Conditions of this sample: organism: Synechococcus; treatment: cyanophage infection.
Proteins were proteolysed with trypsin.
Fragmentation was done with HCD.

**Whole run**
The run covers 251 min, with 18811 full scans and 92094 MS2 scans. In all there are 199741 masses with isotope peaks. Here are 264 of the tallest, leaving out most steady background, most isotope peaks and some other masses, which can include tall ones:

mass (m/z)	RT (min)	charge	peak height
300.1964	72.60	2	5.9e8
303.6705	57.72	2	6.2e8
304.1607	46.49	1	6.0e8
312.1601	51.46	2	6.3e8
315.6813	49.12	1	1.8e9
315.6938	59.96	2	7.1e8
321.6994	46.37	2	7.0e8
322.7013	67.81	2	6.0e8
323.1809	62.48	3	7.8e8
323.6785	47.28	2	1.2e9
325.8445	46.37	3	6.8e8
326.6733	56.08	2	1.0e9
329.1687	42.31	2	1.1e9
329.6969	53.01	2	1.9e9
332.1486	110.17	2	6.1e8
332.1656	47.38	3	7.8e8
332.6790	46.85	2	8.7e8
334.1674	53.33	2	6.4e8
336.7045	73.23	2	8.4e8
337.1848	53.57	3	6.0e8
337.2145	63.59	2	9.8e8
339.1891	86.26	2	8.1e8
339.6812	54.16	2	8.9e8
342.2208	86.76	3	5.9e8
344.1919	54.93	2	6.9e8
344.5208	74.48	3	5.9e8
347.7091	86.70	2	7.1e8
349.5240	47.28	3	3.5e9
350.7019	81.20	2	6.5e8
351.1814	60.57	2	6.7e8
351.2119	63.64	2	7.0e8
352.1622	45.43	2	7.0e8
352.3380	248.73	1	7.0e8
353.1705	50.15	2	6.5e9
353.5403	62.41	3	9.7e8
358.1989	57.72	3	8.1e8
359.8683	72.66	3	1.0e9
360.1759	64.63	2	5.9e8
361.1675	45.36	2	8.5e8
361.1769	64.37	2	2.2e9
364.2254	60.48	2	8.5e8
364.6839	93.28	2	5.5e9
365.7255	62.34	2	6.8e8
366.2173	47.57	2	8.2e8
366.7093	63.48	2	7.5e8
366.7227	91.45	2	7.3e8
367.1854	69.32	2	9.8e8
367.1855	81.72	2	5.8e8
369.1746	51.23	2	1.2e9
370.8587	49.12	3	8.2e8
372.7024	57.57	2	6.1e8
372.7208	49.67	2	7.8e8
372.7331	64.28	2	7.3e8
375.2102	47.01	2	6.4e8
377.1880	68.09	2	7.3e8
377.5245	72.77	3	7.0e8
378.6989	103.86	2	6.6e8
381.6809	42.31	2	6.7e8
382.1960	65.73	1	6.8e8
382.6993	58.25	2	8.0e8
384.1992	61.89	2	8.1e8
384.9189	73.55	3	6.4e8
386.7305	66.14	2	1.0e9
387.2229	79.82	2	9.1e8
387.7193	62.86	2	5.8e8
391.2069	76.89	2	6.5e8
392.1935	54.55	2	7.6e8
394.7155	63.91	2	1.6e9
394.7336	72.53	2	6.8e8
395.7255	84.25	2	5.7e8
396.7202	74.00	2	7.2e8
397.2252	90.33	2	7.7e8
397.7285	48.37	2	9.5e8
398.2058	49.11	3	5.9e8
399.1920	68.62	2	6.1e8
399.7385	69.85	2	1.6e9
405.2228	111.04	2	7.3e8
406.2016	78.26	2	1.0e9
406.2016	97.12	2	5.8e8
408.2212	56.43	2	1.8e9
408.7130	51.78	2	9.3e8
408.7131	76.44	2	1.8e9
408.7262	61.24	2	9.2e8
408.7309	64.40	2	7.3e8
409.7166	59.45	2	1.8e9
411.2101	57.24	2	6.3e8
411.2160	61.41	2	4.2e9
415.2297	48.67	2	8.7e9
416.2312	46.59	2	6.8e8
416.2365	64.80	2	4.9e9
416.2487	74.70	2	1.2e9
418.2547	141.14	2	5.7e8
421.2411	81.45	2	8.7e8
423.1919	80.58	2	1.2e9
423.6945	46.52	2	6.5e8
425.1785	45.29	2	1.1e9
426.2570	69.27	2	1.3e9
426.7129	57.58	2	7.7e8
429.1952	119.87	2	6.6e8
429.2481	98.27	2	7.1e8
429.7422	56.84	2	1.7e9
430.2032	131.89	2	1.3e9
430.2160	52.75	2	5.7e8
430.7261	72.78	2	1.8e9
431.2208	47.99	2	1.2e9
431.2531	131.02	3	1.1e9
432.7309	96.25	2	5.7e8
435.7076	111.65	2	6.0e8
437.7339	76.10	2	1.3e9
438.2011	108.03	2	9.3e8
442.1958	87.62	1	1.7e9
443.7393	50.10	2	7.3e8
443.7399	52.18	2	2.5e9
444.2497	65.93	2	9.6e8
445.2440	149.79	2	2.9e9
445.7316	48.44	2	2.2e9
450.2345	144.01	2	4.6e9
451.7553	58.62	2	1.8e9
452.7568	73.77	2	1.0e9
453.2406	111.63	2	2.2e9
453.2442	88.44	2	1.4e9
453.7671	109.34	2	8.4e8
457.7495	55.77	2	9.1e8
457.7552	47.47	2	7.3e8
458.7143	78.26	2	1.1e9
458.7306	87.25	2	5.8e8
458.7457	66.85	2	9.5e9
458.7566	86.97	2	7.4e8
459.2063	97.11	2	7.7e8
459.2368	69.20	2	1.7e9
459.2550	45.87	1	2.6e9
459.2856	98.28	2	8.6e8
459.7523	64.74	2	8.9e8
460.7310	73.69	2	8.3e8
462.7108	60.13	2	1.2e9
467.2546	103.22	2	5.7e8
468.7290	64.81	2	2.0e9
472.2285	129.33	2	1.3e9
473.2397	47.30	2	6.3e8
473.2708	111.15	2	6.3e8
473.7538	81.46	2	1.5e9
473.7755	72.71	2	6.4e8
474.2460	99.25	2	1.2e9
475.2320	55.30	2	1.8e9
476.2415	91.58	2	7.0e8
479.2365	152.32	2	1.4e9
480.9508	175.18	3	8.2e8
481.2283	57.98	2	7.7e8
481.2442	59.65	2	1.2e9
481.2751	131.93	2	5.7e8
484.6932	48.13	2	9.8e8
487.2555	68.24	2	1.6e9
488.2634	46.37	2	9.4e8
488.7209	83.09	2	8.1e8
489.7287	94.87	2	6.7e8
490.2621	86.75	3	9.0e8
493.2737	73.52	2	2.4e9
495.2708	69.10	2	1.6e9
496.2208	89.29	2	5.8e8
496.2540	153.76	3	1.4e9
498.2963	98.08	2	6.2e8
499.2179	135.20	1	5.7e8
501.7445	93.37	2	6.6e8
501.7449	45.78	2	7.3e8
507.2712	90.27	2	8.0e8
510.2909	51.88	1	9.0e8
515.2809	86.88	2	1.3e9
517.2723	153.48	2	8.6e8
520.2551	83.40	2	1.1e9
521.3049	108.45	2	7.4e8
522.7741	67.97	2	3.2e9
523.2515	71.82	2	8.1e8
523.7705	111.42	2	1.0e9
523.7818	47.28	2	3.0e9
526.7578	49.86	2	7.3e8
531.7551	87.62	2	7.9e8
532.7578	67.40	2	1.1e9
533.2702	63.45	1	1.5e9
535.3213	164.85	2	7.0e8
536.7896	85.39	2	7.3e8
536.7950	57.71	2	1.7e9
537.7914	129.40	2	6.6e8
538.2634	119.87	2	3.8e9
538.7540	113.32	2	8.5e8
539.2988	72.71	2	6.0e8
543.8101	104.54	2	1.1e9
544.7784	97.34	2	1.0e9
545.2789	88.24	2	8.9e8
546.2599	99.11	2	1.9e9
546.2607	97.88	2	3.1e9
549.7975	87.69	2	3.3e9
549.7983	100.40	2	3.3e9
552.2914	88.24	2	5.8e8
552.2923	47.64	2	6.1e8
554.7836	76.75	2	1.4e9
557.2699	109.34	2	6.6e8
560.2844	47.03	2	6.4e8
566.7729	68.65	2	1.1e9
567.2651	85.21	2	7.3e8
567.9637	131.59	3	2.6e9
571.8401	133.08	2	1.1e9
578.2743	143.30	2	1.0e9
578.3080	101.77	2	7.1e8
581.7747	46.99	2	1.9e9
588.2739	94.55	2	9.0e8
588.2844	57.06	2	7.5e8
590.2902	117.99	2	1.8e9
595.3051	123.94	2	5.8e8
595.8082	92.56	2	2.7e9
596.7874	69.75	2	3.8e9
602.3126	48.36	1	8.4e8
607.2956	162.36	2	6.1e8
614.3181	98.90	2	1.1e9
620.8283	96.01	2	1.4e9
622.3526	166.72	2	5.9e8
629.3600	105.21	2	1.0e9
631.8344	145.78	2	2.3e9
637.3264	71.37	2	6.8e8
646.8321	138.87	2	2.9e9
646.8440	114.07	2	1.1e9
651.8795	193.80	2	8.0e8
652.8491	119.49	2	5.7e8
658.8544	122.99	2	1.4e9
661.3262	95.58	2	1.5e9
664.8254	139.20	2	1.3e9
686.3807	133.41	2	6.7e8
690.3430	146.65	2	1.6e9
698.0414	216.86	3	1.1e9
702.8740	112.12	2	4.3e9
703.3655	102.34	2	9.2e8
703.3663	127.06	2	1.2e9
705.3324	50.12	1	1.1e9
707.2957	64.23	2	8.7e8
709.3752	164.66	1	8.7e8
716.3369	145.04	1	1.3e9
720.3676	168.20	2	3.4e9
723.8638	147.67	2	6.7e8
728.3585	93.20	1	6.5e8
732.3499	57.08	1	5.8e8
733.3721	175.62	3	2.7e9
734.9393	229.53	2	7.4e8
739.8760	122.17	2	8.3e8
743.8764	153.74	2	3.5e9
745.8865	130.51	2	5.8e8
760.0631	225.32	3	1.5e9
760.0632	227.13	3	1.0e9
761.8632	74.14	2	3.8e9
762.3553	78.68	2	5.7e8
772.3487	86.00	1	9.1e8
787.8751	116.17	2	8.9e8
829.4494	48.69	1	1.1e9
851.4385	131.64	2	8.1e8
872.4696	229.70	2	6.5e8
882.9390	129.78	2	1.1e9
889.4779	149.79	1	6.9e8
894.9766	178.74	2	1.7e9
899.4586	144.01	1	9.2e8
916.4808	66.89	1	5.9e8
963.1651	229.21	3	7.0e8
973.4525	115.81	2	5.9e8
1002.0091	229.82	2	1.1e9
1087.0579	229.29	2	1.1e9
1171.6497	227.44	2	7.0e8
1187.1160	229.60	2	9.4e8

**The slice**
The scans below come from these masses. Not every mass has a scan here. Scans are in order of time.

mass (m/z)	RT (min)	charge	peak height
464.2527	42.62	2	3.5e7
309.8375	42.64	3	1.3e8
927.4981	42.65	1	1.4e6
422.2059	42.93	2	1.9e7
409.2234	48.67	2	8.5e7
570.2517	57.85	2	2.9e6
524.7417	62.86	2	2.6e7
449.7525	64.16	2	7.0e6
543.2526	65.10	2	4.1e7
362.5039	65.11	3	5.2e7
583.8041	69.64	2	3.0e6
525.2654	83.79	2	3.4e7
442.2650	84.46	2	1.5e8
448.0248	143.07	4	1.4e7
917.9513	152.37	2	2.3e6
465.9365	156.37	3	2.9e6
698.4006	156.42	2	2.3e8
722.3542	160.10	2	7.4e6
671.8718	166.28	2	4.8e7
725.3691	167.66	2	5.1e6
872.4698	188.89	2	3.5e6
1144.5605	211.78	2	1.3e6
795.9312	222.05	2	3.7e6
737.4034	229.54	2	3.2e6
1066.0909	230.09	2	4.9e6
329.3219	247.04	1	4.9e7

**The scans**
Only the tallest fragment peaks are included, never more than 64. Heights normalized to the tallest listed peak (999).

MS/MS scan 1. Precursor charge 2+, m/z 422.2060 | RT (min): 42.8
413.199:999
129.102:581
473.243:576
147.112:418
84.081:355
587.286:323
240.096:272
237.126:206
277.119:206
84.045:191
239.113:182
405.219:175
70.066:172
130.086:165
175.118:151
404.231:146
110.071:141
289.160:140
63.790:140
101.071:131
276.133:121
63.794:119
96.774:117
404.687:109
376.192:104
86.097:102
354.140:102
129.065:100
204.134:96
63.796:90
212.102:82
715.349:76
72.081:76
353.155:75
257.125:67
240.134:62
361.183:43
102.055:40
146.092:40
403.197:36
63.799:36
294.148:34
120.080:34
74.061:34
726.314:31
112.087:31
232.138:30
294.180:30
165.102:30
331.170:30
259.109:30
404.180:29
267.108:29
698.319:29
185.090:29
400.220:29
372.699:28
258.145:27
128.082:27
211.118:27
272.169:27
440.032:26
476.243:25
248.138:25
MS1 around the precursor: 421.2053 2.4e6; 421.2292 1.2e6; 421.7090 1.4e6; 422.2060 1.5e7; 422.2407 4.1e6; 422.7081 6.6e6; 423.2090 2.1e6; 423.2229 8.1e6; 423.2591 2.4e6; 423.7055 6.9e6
What each peak is: y1 at 175.118, y2 at 232.138, y3 at 289.160, y4 at 376.192, y5 at 473.243, y5 2+ at 237.126, y6 at 587.286, y6 2+ at 294.148, y7 at 715.349, b2 at 257.125, y7-NH3 at 698.319, b2-H2O at 239.113, b2-NH3 at 240.096, b3-H2O at 353.155, b3-NH3 at 354.140, a1 at 101.071, precursor-H2O 2+ at 413.199, internal PS at 185.090, internal NP at 212.102, P immonium at 70.066, Q-NH3 immonium at 84.045, R-NH3 immonium at 112.087
Peptide call: QQNPSGGR (high)

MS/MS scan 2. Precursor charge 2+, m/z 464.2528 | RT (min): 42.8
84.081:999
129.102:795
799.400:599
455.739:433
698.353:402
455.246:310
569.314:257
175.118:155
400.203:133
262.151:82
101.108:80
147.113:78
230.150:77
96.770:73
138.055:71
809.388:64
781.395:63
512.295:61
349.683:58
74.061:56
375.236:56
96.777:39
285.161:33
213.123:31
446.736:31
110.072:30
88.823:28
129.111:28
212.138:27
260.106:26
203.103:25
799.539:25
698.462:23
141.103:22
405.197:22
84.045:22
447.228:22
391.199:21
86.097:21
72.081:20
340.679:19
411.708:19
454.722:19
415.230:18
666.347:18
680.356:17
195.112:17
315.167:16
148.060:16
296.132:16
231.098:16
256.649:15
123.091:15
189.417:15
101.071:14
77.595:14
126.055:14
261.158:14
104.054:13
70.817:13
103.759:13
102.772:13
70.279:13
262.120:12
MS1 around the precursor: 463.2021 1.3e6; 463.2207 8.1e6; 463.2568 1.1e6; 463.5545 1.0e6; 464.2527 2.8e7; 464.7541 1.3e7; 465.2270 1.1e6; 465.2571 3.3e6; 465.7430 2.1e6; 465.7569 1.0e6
What each peak is: y1 at 175.118, y2 at 262.151, y3 at 375.236, y4 at 512.295, y4 2+ at 256.649, y5 at 569.314, y5 2+ at 285.161, y6 at 698.353, y6 2+ at 349.683, y7 at 799.400, y7 2+ at 400.203, b2 at 230.150, b6 at 666.347, y6-H2O at 680.356, y6-H2O 2+ at 340.679, y7-H2O at 781.395, y7-H2O 2+ at 391.199, b2-H2O at 212.138, b2-NH3 at 213.123, a1 at 101.108, precursor-H2O 2+ at 455.246, precursor-NH3 2+ at 455.739, internal TE-CO at 203.103, internal TE at 231.098, T immonium at 74.061, E-H2O immonium at 84.045, K-NH3 immonium at 84.081, L/I immonium at 86.097, H immonium at 110.072
Peptide call: KTEGHLSR (high)

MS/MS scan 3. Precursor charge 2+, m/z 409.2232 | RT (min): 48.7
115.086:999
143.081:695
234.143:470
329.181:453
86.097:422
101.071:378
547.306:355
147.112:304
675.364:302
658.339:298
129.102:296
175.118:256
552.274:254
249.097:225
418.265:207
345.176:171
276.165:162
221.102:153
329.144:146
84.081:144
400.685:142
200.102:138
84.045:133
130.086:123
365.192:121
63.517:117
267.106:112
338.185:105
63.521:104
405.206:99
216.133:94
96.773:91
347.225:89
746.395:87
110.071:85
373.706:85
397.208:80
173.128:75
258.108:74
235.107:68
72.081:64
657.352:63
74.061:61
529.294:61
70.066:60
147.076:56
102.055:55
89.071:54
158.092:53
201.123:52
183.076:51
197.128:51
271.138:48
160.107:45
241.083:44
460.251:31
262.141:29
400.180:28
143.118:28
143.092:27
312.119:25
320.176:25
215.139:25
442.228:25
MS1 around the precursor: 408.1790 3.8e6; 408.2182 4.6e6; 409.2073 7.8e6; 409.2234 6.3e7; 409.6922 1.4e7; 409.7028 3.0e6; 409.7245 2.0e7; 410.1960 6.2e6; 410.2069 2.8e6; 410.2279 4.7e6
What each peak is: y1 at 147.112, y2 at 234.143, y3 at 347.225, y4 at 418.265, y5 at 547.306, y6 at 675.364, y6 2+ at 338.185, y7 at 746.395, y7 2+ at 373.706, b2 at 143.081, b3 at 271.138, b4 at 400.180, y1-H2O at 129.102, y1-NH3 at 130.086, y2-H2O at 216.133, y4-NH3 2+ at 201.123, y5-H2O at 529.294, y6-H2O at 657.352, y6-NH3 at 658.339, y6-H2O 2+ at 329.181, y7-NH3 2+ at 365.192, a2 at 115.086, internal AQ at 200.102, internal QE at 258.108, internal AQE at 329.144, internal QEAI at 442.228, E-H2O immonium at 84.045, K-NH3 immonium at 84.081, L/I immonium at 86.097, Q immonium at 101.071, E immonium at 102.055
Peptide call: AAQEAISK (high)

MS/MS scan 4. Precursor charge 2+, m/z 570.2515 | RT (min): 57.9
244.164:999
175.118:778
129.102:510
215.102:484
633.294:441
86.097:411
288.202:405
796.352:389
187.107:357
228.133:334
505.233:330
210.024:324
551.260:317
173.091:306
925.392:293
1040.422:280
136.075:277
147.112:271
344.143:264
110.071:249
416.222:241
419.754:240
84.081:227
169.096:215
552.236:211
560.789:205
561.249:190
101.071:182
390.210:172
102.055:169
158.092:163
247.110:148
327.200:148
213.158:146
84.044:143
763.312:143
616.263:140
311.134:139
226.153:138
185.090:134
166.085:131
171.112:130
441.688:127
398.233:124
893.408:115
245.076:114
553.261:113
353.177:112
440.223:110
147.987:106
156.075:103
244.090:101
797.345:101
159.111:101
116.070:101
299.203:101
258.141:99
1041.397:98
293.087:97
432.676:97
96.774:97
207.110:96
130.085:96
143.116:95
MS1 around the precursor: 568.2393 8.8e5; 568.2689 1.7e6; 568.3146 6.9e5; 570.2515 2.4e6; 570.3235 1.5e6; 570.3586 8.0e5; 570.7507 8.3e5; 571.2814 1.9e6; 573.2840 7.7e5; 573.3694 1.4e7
What each peak is: y1 at 175.118, y3 at 390.210, y4 at 505.233, y5 at 633.294, y6 at 796.352, y7 at 925.392, y8 at 1040.422, b2 at 215.102, b3 at 344.143, y1-NH3 at 158.092, y5-NH3 at 616.263, a2 at 187.107, precursor-H2O 2+ at 561.249, E-H2O immonium at 84.044, Q immonium at 101.071, E immonium at 102.055, Y immonium at 136.075
Peptide call: VDEYQDTNR (high)

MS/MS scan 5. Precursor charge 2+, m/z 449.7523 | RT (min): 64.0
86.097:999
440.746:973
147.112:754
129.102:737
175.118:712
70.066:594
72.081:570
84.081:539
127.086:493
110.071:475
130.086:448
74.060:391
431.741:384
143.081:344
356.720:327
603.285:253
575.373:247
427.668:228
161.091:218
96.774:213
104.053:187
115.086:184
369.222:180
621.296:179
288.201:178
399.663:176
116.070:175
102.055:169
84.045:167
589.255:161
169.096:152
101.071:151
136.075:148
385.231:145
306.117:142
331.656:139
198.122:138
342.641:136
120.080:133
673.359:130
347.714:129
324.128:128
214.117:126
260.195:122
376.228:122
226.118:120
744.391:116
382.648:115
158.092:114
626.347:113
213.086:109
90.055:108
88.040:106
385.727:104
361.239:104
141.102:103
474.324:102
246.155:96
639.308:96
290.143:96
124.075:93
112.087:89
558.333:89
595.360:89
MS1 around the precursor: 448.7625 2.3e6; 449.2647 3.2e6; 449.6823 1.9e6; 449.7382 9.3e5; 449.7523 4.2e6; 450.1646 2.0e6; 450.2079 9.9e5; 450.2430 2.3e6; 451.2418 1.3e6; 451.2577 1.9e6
What each peak is: nothing assigned
Peptide call: unassigned

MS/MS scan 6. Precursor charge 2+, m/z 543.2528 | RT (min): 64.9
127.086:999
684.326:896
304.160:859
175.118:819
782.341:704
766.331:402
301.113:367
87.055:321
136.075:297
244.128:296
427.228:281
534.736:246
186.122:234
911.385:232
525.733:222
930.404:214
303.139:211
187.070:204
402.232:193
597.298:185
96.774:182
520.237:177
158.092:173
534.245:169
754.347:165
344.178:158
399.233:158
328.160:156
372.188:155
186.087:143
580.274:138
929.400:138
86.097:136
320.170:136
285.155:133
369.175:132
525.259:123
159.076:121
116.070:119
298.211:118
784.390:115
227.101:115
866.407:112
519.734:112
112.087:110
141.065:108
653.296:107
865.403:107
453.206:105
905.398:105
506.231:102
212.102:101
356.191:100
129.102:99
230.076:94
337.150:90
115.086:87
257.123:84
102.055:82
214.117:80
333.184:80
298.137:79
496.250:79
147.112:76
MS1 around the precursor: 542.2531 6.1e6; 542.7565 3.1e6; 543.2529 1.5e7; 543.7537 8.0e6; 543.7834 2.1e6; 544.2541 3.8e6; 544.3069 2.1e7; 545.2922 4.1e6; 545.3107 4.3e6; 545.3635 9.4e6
What each peak is: y1 at 175.118, y2 at 304.160, y4 at 580.274, y6 at 766.331, b2 at 320.170, b4 at 506.231, b5 at 653.296, b6 at 782.341, b7 at 911.385, y1-NH3 at 158.092, y7-NH3 at 905.398, y7-NH3 2+ at 453.206, b2-NH3 at 303.139, a6 at 754.347, precursor-H2O 2+ at 534.245, precursor-NH3 2+ at 534.736, E immonium at 102.055, R-NH3 immonium at 112.087, Y immonium at 136.075
Peptide call: YRGEFEER (fairly high)

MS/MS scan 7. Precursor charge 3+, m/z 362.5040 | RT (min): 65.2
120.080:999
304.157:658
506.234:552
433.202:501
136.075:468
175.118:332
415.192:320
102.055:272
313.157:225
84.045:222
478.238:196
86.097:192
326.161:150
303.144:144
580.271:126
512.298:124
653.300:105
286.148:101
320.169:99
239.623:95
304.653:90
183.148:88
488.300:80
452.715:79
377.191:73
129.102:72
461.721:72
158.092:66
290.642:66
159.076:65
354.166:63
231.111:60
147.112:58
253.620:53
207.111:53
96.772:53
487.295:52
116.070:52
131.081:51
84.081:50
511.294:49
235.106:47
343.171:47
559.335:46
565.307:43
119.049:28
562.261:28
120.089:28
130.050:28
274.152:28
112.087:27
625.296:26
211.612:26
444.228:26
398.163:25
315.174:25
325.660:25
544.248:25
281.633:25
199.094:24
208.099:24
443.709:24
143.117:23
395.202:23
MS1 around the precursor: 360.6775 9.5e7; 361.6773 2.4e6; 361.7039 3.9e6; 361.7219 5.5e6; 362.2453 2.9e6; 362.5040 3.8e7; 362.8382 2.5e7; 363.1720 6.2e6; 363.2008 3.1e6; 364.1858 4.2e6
The same neutral mass as scan 6, at another charge and at about the same time. The peaks in common include that scan's b2, b4, b5, y1, y2 and y4.
What each peak is: y1 at 175.118, y2 at 304.157, y3 at 433.202, y4 at 580.271, y4 2+ at 290.642, y7 2+ at 461.721, b2 at 320.169, b3 at 377.191, b4 at 506.234, b4 2+ at 253.620, b5 at 653.300, y1-NH3 at 158.092, y2-H2O at 286.148, y3-H2O at 415.192, y3-H2O 2+ at 208.099, y4-H2O at 562.261, y4-H2O 2+ at 281.633, y7-H2O 2+ at 452.715, b2-NH3 at 303.144, a4 at 478.238, internal RGE at 343.171, E-H2O immonium at 84.045, E immonium at 102.055, R-NH3 immonium at 112.087, F immonium at 120.080, Y immonium at 136.075
Peptide call: YRGEFEER (high)

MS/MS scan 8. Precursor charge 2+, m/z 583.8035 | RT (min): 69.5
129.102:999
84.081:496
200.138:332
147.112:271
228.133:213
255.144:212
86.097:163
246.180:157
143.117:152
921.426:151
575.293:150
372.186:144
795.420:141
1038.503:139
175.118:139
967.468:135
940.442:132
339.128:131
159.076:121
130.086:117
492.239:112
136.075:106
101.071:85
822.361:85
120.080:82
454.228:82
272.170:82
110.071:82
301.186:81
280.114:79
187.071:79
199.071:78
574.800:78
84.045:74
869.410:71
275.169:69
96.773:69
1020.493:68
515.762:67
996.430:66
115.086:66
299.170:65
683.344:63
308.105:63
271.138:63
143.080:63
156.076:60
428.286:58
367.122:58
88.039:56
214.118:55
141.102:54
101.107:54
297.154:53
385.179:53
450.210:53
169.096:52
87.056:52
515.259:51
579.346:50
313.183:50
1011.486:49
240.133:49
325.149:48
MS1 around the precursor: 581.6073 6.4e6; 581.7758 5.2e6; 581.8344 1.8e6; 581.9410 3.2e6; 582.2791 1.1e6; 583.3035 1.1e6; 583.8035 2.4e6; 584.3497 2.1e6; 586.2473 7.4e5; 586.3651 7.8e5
What each peak is: y1 at 147.112, y2 at 246.180, y5 at 579.346, y7 at 795.420, y9 at 967.468, y10 at 1038.503, b2 at 200.138, b4 at 372.186, b8 at 822.361, b9 at 921.426, b10 at 1020.493, y1-H2O at 129.102, y1-NH3 at 130.086, b3-NH3 at 240.133, a1 at 101.107, precursor-H2O 2+ at 574.800, precursor-NH3 2+ at 575.293, K-NH3 immonium at 84.081, D immonium at 88.039, Y immonium at 136.075
Peptide call: KAGN(+0.98)TDAYVVK (high)

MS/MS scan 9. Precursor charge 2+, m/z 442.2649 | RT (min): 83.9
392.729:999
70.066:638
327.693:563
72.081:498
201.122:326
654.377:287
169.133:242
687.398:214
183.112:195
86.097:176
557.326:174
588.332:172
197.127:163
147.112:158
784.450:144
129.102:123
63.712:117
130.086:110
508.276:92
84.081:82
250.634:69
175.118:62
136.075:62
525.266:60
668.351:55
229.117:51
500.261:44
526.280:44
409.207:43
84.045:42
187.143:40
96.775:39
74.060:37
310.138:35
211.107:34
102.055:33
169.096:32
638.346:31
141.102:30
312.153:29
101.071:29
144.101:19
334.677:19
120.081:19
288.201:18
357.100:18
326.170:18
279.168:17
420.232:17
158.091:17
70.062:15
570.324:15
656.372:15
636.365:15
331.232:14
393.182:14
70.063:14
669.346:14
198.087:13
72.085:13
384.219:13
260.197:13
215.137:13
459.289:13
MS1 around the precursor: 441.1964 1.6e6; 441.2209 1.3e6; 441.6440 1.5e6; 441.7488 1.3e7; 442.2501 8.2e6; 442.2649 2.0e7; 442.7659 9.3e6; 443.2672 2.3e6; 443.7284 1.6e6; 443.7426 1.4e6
What each peak is: y1 at 147.112, y2 at 260.197, y3 at 331.232, y4 at 459.289, y5 at 588.332, y6 at 687.398, y7 at 784.450, y7 2+ at 392.729, b2 at 197.127, y1-H2O at 129.102, y1-NH3 at 130.086, y5-H2O at 570.324, y7-NH3 2+ at 384.219, a2 at 169.133, internal VE-CO at 201.122, internal VE-H2O at 211.107, internal VE at 229.117, internal PVE at 326.170, internal PVEQA at 525.266, internal PVEQAL at 638.346, P immonium at 70.066, V immonium at 72.081, E-H2O immonium at 84.045, K-NH3 immonium at 84.081, L/I immonium at 86.097, Q immonium at 101.071, E immonium at 102.055
Peptide call: VPVEQALK (high)

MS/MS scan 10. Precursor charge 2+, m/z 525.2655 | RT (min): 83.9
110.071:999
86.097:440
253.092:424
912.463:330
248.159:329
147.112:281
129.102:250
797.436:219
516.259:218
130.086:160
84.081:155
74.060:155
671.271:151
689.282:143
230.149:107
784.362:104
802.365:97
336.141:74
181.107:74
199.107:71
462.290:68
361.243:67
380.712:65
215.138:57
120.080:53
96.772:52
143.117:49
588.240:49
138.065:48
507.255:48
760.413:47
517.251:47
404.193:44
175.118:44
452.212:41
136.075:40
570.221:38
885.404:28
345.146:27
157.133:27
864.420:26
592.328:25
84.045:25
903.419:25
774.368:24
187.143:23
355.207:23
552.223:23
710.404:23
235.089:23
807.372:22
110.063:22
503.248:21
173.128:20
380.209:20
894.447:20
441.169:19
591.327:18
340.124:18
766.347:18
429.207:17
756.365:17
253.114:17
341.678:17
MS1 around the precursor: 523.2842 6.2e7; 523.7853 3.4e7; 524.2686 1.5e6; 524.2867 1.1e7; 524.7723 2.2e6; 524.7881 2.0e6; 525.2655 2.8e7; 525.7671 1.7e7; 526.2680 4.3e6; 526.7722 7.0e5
What each peak is: y1 at 147.112, y2 at 248.159, y3 at 361.243, y4 at 462.290, y6 at 710.404, y7 at 797.436, y8 at 912.463, b2 at 253.092, b3 at 340.124, b4 at 441.169, b5 at 588.240, b6 at 689.282, b6 2+ at 345.146, b7 at 802.365, b8 at 903.419, b8 2+ at 452.212, y1-H2O at 129.102, y1-NH3 at 130.086, y2-H2O at 230.149, y5-NH3 at 592.328, y8-H2O at 894.447, b6-H2O at 671.271, b6-H2O 2+ at 336.141, b7-H2O at 784.362, b8-H2O at 885.404, a7 at 774.368, precursor-H2O 2+ at 516.259, internal TL-CO at 187.143, internal TL at 215.138, T immonium at 74.060, K-NH3 immonium at 84.081, L/I immonium at 86.097, H immonium at 110.071, F immonium at 120.080
Peptide call: HDSTFTLTK (high)

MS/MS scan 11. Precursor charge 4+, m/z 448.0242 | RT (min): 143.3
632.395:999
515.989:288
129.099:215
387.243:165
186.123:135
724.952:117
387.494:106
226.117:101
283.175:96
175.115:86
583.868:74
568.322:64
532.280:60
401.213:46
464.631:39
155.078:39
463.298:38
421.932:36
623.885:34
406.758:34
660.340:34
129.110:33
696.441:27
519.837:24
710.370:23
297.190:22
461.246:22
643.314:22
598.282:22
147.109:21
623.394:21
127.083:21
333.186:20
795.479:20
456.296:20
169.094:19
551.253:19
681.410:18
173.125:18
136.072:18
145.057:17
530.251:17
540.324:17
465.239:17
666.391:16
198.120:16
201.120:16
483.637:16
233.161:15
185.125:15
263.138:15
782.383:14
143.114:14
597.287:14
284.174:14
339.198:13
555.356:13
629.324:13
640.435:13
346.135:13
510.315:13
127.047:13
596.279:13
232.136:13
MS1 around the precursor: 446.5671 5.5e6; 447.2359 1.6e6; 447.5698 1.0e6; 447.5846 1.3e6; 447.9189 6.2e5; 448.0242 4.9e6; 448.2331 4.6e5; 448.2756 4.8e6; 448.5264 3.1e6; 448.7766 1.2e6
What each peak is: y1 at 175.115, y7 2+ at 406.758, y8 2+ at 463.298, y9 2+ at 519.837, y10 2+ at 555.356, y11 2+ at 583.868, y12 2+ at 632.395, y12 3+ at 421.932, y13 2+ at 696.441, y13 3+ at 464.631, y14 2+ at 724.952, y14 3+ at 483.637, y15 3+ at 515.989, y15 4+ at 387.243, y7-NH3 at 795.479, y12-H2O 2+ at 623.394, y12-NH3 2+ at 623.885, b2-H2O at 127.047, b3-H2O at 226.117, internal GK at 186.123, internal LS at 201.120, internal PGK at 283.175, internal PGAL at 339.198, y15 4+ M+1 at 387.494
Peptide call: GSVPGKPGALLSIR(+14.02)PAVR (medium); or GSVPGKPGALLSIRPAVR(+14.02) (very low)
Positional isomers that this scan does not fully resolve.

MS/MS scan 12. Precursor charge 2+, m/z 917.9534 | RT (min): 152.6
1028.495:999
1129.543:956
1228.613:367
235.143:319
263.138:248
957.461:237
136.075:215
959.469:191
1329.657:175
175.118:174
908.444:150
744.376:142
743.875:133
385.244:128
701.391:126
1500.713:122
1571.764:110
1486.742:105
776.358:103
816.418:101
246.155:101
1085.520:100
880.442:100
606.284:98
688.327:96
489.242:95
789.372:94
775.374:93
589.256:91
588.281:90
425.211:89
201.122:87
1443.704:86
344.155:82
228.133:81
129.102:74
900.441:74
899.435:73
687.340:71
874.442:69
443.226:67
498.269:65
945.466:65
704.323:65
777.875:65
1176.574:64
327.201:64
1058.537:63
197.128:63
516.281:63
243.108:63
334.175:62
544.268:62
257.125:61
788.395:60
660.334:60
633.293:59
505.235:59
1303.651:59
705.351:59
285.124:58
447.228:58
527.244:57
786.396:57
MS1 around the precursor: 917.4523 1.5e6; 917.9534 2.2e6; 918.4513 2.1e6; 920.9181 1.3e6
What each peak is: y1 at 175.118, y4 at 447.228, y6 at 633.293, y7 at 704.323, y8 at 775.374, y9 at 874.442, y10 at 945.466, y12 2+ at 588.281, y15 at 1486.742, y15 2+ at 743.875, b9 at 959.469, b10 at 1058.537, precursor-NH3 2+ at 908.444, y15 2+ M+1 at 744.376
Peptide call: MSKTPLTEAVAAADSQGR isolated at M+2 (fairly high)

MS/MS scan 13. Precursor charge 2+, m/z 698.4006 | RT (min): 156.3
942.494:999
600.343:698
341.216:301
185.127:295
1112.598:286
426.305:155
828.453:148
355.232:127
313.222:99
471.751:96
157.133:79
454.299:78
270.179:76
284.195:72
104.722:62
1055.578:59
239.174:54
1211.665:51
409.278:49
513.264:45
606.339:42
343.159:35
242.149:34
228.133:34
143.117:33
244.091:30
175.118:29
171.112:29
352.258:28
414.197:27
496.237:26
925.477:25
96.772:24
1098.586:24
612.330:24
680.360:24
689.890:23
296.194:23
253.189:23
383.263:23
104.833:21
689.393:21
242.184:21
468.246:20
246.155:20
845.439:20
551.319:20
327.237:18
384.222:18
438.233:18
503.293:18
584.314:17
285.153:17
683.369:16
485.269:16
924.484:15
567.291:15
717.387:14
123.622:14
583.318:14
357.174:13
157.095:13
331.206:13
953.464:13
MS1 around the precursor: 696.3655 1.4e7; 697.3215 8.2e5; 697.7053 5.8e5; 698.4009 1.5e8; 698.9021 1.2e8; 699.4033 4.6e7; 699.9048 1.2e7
What each peak is: y1 at 175.118, y2 at 246.155, y5 at 503.293, y6 at 600.343, y8 at 828.453, y9 at 942.494, y9 2+ at 471.751, y10 at 1055.578, y11 at 1112.598, y12 at 1211.665, y12 2+ at 606.339, b2 at 185.127, b3 at 284.195, b4 at 341.216, b5 at 454.299, y6-NH3 at 583.318, y9-H2O at 924.484, y9-NH3 at 925.477, b6-NH3 at 551.319, b7-NH3 at 680.360, a2 at 157.133, a4 at 313.222, a5 at 426.305, precursor-H2O 2+ at 689.393, precursor-NH3 2+ at 689.890, internal AV-CO at 143.117, internal VG at 157.095, internal AV at 171.112, internal IN at 228.133, internal GLA at 242.149, internal NE at 244.091, internal VGI at 270.179, internal GIN at 285.153, internal NEV at 343.159, internal INE at 357.174, internal VGIN at 384.222, internal GINE at 414.197
Peptide call: LAVGINEVPSGLAR (high)

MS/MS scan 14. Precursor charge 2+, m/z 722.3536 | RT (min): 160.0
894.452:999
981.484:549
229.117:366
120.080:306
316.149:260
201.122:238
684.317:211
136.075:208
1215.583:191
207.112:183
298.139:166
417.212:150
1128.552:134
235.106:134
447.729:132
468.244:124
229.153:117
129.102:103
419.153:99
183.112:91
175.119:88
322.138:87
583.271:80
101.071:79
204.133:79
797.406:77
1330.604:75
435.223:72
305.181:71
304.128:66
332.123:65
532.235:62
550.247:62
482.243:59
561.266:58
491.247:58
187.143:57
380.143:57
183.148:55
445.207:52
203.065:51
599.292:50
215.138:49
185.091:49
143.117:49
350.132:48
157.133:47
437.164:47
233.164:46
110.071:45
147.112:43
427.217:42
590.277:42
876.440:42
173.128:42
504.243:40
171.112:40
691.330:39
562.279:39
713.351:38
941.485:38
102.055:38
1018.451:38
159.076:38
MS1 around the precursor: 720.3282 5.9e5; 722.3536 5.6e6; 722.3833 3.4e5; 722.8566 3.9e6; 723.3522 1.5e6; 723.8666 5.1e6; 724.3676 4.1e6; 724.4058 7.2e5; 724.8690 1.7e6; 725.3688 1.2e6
What each peak is: y1 at 147.112, y2 at 204.133, y3 at 305.181, y4 at 468.244, y5 at 583.271, y6 at 684.317, y7 at 797.406, y8 at 894.452, y8 2+ at 447.729, y9 at 981.484, y9 2+ at 491.247, y10 at 1128.552, y11 at 1215.583, y12 at 1330.604, b2 at 229.117, b3 at 316.149, b5 at 550.247, y1-H2O at 129.102, y8-H2O at 876.440, y9-H2O 2+ at 482.243, y11-H2O 2+ at 599.292, b3-H2O at 298.139, b4-H2O at 445.207, b5-H2O at 532.235, a2 at 201.122, precursor-H2O 2+ at 713.351, internal TG at 159.076, internal SP at 185.091, internal IT-CO at 187.143, internal DS at 203.065, internal SF-CO at 207.112, internal IT at 215.138, internal SF at 235.106, internal SFS-H2O at 304.128, internal SFS at 322.138, internal DSF-H2O at 332.123, internal DSF at 350.132, internal TDY at 380.143, internal PITD at 427.217, internal DSFS at 437.164, internal PITDY at 590.277, internal PITDYT at 691.330, F immonium at 120.080, Y immonium at 136.075
Peptide call: LDSFSPITDYTGK (high)

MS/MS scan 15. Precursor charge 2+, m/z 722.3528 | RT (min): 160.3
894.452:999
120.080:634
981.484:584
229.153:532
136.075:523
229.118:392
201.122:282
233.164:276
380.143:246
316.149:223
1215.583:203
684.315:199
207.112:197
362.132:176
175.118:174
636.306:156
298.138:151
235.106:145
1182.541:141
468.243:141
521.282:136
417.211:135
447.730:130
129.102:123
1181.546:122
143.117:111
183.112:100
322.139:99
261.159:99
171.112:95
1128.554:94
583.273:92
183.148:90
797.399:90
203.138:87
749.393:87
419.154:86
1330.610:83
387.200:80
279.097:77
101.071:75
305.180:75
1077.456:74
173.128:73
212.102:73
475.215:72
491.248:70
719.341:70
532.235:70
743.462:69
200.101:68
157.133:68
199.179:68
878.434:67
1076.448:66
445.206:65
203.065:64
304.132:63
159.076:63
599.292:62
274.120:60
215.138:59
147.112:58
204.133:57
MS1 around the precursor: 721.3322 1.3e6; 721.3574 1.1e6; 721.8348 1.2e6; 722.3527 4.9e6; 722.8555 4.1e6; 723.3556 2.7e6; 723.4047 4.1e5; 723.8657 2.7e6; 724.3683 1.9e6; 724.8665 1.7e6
The same precursor as scan 14 and at about the same time. Shared peaks include scan 14's y7, y8, y8 2+, y9, y9 2+, y10, y11 and y12.
What each peak is: y1 at 147.112, y2 at 204.133, y3 at 305.180, y4 at 468.243, y5 at 583.273, y6 at 684.315, y7 at 797.399, y8 at 894.452, y8 2+ at 447.730, y9 at 981.484, y9 2+ at 491.248, y10 at 1128.554, y11 at 1215.583, y12 at 1330.610, b2 at 229.118, b3 at 316.149, y1-H2O at 129.102, y11-H2O 2+ at 599.292, b3-H2O at 298.138, b4-H2O at 445.206, b5-H2O at 532.235, a2 at 201.122, internal TG at 159.076, internal DS at 203.065, internal SF-CO at 207.112, internal IT at 215.138, internal SF at 235.106, internal DY at 279.097, internal SFS at 322.139, internal TDY-H2O at 362.132, internal TDY at 380.143, F immonium at 120.080, Y immonium at 136.075
Peptide call: LDSFSPITDYTGK (high)

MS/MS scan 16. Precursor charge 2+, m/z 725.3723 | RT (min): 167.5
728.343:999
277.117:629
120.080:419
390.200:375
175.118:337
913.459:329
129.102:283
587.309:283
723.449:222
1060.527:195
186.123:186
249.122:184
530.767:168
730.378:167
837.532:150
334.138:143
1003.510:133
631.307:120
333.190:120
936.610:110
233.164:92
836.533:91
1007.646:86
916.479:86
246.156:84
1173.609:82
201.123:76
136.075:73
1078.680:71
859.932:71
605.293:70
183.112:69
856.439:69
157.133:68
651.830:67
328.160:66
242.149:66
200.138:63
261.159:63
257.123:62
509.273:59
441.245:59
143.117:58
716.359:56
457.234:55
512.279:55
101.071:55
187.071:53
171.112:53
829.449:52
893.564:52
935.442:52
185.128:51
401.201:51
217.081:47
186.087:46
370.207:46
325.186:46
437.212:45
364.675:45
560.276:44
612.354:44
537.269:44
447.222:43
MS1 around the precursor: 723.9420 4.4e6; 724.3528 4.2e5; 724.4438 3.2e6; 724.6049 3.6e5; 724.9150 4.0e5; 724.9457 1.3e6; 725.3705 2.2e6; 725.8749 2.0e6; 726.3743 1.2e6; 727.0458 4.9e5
What each peak is: y1 at 175.118, y3 at 437.212, y6 at 728.343, y6 2+ at 364.675, y7 at 856.439, y8 at 913.459, y8 2+ at 457.234, y9 at 1060.527, y9 2+ at 530.767, y10 at 1173.609, y10 2+ at 587.309, y11 2+ at 651.830, b2 at 277.117, b3 at 390.200, b4 at 537.269, a2 at 249.122, a4 at 509.273, precursor-H2O 2+ at 716.359, internal GK at 186.123, internal LF-CO at 233.164, internal LF at 261.159, internal FGK at 333.190, internal ELFG at 447.222, F immonium at 120.080
Peptide call: FELFGKPGHFDR (fairly high)

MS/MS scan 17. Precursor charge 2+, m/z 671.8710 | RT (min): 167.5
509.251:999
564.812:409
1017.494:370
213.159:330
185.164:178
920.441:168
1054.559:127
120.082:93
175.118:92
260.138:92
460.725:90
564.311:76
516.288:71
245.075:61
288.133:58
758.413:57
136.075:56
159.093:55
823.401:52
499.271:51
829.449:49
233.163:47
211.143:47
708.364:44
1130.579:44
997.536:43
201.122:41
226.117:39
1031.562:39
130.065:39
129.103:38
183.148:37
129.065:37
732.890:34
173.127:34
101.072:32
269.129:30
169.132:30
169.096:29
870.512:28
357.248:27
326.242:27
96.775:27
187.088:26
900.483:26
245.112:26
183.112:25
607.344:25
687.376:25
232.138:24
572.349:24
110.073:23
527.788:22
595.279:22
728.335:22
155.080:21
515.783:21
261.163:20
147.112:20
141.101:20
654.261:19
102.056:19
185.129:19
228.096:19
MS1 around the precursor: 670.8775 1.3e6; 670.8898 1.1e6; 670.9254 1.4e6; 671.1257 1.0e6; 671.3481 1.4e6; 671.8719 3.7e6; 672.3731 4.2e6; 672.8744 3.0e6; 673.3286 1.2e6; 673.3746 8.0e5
What each peak is: y1 at 175.118, y5 at 595.279, y6 at 708.364, y8 at 920.441, y8 2+ at 460.725, y9 at 1017.494, y9 2+ at 509.251, y10 at 1130.579, b2 at 213.159, b3 at 326.242, a2 at 185.164, internal IP-CO at 183.148, internal LA at 185.129, internal IP at 211.143, Y immonium at 136.075
Peptide call: LVIPPDLAYGER (high)

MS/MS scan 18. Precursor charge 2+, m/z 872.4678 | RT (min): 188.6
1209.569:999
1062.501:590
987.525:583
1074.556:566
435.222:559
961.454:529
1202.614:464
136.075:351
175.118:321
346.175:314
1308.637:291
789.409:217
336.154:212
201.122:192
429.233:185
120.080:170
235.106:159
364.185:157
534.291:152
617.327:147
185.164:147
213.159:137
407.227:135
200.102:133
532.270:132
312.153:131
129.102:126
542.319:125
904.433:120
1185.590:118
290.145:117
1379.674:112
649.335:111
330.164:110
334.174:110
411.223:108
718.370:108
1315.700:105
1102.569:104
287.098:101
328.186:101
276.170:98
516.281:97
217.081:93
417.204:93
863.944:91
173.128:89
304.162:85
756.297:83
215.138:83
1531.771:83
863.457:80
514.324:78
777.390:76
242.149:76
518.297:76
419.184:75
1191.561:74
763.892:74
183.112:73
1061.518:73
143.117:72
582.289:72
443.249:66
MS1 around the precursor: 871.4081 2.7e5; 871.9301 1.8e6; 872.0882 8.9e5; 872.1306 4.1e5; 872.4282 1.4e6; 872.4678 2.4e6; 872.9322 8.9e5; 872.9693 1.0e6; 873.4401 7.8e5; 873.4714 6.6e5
What each peak is: y1 at 175.118, y2 at 304.162, y4 at 518.297, y5 at 649.335, y6 at 777.390, y8 at 987.525, y9 at 1074.556, y10 at 1202.614, y11 at 1315.700, y13 at 1531.771, b2 at 213.159, b3 at 328.186, b4 at 429.233, b5 at 542.319, y10-NH3 at 1185.590, b4-H2O at 411.223, a2 at 185.164, a5 at 514.324, precursor-H2O 2+ at 863.457, precursor-NH3 2+ at 863.944, internal LDT-H2O at 312.153, internal LDT at 330.164, internal LDTL at 443.249
Peptide call: VLDTLQSPIQMTLER (high)

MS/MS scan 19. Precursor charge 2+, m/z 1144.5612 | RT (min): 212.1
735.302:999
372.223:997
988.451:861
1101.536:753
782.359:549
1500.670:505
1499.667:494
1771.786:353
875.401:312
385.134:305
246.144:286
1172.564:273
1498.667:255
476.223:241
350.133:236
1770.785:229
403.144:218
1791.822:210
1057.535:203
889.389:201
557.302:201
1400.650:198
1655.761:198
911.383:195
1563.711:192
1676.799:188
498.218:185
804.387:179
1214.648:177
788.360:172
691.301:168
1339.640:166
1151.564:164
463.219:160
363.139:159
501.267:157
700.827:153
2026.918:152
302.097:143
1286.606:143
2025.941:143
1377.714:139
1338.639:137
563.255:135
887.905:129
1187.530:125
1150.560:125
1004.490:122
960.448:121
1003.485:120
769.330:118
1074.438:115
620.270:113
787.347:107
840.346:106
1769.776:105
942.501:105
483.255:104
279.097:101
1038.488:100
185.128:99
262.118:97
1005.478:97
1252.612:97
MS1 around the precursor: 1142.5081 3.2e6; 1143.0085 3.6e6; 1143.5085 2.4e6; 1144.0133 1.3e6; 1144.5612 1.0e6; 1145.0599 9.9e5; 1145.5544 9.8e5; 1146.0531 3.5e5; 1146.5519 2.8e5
What each peak is: y5 at 557.302, y7 at 788.360, y8 at 875.401, y11 at 1214.648, y12 at 1377.714, b2 at 262.118, b7 at 840.346, b8 at 911.383, b9 at 1074.438, b10 at 1187.530, y18-NH3 2+ at 1005.478
Peptide call: (+57.02)-FGYTGEQAYLLLSC(+57.02)APVEGR (low)

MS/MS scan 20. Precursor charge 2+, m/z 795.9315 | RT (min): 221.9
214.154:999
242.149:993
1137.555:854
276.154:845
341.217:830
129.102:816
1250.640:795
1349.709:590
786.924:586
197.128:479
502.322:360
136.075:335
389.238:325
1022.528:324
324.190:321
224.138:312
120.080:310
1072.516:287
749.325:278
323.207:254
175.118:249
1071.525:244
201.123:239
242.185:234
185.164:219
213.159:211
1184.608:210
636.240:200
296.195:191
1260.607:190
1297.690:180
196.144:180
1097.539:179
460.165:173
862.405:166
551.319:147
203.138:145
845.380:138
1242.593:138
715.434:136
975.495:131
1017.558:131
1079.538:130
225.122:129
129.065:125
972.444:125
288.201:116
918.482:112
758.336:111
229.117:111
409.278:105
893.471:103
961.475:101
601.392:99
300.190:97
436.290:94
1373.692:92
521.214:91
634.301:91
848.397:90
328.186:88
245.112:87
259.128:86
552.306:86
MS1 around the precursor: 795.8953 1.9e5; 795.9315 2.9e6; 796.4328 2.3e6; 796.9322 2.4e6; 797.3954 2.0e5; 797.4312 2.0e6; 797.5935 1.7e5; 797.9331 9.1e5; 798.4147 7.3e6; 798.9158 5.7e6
What each peak is: y2 at 276.154, y3 at 389.238, y4 at 502.322, y5 at 601.392, y6 at 715.434, y8 at 1022.528, y9 at 1137.555, y10 at 1250.640, y11 at 1349.709, b2 at 242.149, b3 at 341.217, y2-NH3 at 259.128, b2-H2O at 224.138, b2-NH3 at 225.122, b3-H2O at 323.207, b3-NH3 at 324.190, b4-H2O at 436.290, b5-H2O at 551.319, b9-H2O at 1071.525, b9-NH3 at 1072.516, b10-H2O at 1184.608, b11-H2O at 1297.690, a2 at 214.154, precursor-H2O 2+ at 786.924, internal LV-CO at 185.164, internal ID-CO at 201.123, internal LV at 213.159, internal ID at 229.117, internal LK at 242.185, internal VID at 328.186, internal C(+57.02)FNV at 521.214, F immonium at 120.080
Peptide call: QLVIDC(+57.02)FNVLLKE (high)

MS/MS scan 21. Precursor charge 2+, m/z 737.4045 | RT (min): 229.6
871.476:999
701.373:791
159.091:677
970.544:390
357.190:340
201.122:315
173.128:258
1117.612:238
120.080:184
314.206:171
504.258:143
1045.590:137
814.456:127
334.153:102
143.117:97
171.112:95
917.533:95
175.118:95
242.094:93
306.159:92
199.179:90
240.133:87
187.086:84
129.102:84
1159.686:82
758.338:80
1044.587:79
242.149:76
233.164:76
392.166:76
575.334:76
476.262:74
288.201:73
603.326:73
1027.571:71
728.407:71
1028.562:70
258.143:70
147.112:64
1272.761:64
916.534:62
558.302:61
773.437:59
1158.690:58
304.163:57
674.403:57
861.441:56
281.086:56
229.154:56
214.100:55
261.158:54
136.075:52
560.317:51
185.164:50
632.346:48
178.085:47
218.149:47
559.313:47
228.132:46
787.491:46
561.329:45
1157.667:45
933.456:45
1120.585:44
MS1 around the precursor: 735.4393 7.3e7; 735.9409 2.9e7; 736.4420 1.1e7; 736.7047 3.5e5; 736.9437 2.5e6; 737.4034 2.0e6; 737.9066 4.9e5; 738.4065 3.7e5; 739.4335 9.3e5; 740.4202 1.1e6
What each peak is: y1 at 175.118, y3 at 392.166, y6 at 701.373, y7 at 814.456, y8 at 871.476, y9 at 970.544, y10 at 1117.612, y10 2+ at 559.313, b2 at 171.112, b3 at 357.190, b4 at 504.258, b5 at 603.326, b7 at 773.437, a2 at 143.117, a4 at 476.262, a5 at 575.334, internal FVG at 304.163, internal WF-CO at 306.159, internal WF at 334.153, F immonium at 120.080, W immonium at 159.091
Peptide call: GLWFVGLPVLC(+57.02)GR (high)

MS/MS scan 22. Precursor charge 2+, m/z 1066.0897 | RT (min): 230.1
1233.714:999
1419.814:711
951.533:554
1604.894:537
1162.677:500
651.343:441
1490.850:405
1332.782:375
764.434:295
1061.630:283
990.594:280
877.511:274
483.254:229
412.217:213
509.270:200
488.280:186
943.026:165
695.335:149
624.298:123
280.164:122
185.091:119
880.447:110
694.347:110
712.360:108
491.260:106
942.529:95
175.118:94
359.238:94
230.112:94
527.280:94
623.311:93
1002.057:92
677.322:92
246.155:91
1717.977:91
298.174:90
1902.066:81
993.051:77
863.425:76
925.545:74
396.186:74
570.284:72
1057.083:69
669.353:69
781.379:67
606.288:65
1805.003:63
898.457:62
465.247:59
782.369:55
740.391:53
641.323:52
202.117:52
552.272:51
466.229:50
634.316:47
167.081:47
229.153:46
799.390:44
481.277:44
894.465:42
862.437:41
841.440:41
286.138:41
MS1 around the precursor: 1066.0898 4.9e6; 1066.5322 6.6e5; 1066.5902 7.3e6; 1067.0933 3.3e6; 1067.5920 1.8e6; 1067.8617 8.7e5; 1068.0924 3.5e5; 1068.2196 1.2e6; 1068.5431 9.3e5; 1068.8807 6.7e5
What each peak is: y1 at 175.118, y2 at 246.155, y4 at 488.280, y5 at 651.343, y6 at 764.434, y7 at 877.511, y8 at 990.594, y9 at 1061.630, y10 at 1162.677, y11 at 1233.714, y12 at 1332.782, y13 at 1419.814, y14 at 1490.850, y15 at 1604.894, y16 at 1717.977, y17 at 1805.003, y18 at 1902.066, y18 2+ at 951.533, y19 2+ at 1002.057, b3 at 230.112, b6 at 527.280, b7 at 641.323, b8 at 712.360, b9 at 799.390, b10 at 898.457, y5-NH3 at 634.316, y18-H2O 2+ at 942.529, y18-NH3 2+ at 943.026, y19-H2O 2+ at 993.051, b5-H2O at 396.186, b6-H2O at 509.270, b7-H2O at 623.311, b7-NH3 at 624.298, b8-H2O at 694.347, b8-NH3 at 695.335, b9-H2O at 781.379, b9-NH3 at 782.369, b10-H2O at 880.447, a3 at 202.117, precursor-H2O 2+ at 1057.083, internal PS-H2O at 167.081, internal PS at 185.091, internal PSL-H2O at 280.164, internal TPS at 286.138, internal PSL at 298.174, internal PSLN at 412.217, internal PSLNA at 483.254, internal PSLNAS at 570.284
Peptide call: GATPSLNASVATALLLYE(+14.02)VAR (low)

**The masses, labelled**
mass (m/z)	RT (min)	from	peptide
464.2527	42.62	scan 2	KTEGHLSR
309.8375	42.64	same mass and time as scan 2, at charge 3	KTEGHLSR
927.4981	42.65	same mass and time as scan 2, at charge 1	KTEGHLSR
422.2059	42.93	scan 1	QQNPSGGR
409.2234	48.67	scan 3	AAQEAISK
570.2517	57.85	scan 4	VDEYQDTNR
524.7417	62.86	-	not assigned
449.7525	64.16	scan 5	not assigned
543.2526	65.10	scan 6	YRGEFEER
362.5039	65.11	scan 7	YRGEFEER
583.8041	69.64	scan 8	KAGN(+0.98)TDAYVVK
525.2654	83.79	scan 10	HDSTFTLTK
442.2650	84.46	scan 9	VPVEQALK
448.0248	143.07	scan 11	GSVPGKPGALLSIR(+14.02)PAVR (site uncertain)
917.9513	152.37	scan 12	MSKTPLTEAVAAADSQGR isolated at M+2
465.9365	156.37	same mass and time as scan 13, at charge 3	LAVGINEVPSGLAR
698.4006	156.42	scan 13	LAVGINEVPSGLAR
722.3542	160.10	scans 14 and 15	LDSFSPITDYTGK
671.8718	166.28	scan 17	LVIPPDLAYGER
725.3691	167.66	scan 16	FELFGKPGHFDR
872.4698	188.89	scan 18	VLDTLQSPIQMTLER
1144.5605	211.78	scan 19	(+57.02)-FGYTGEQAYLLLSC(+57.02)APVEGR (only a guess)
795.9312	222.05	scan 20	QLVIDC(+57.02)FNVLLKE
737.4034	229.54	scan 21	GLWFVGLPVLC(+57.02)GR
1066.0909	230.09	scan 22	GATPSLNASVATALLLYE(+14.02)VAR (uncertain)
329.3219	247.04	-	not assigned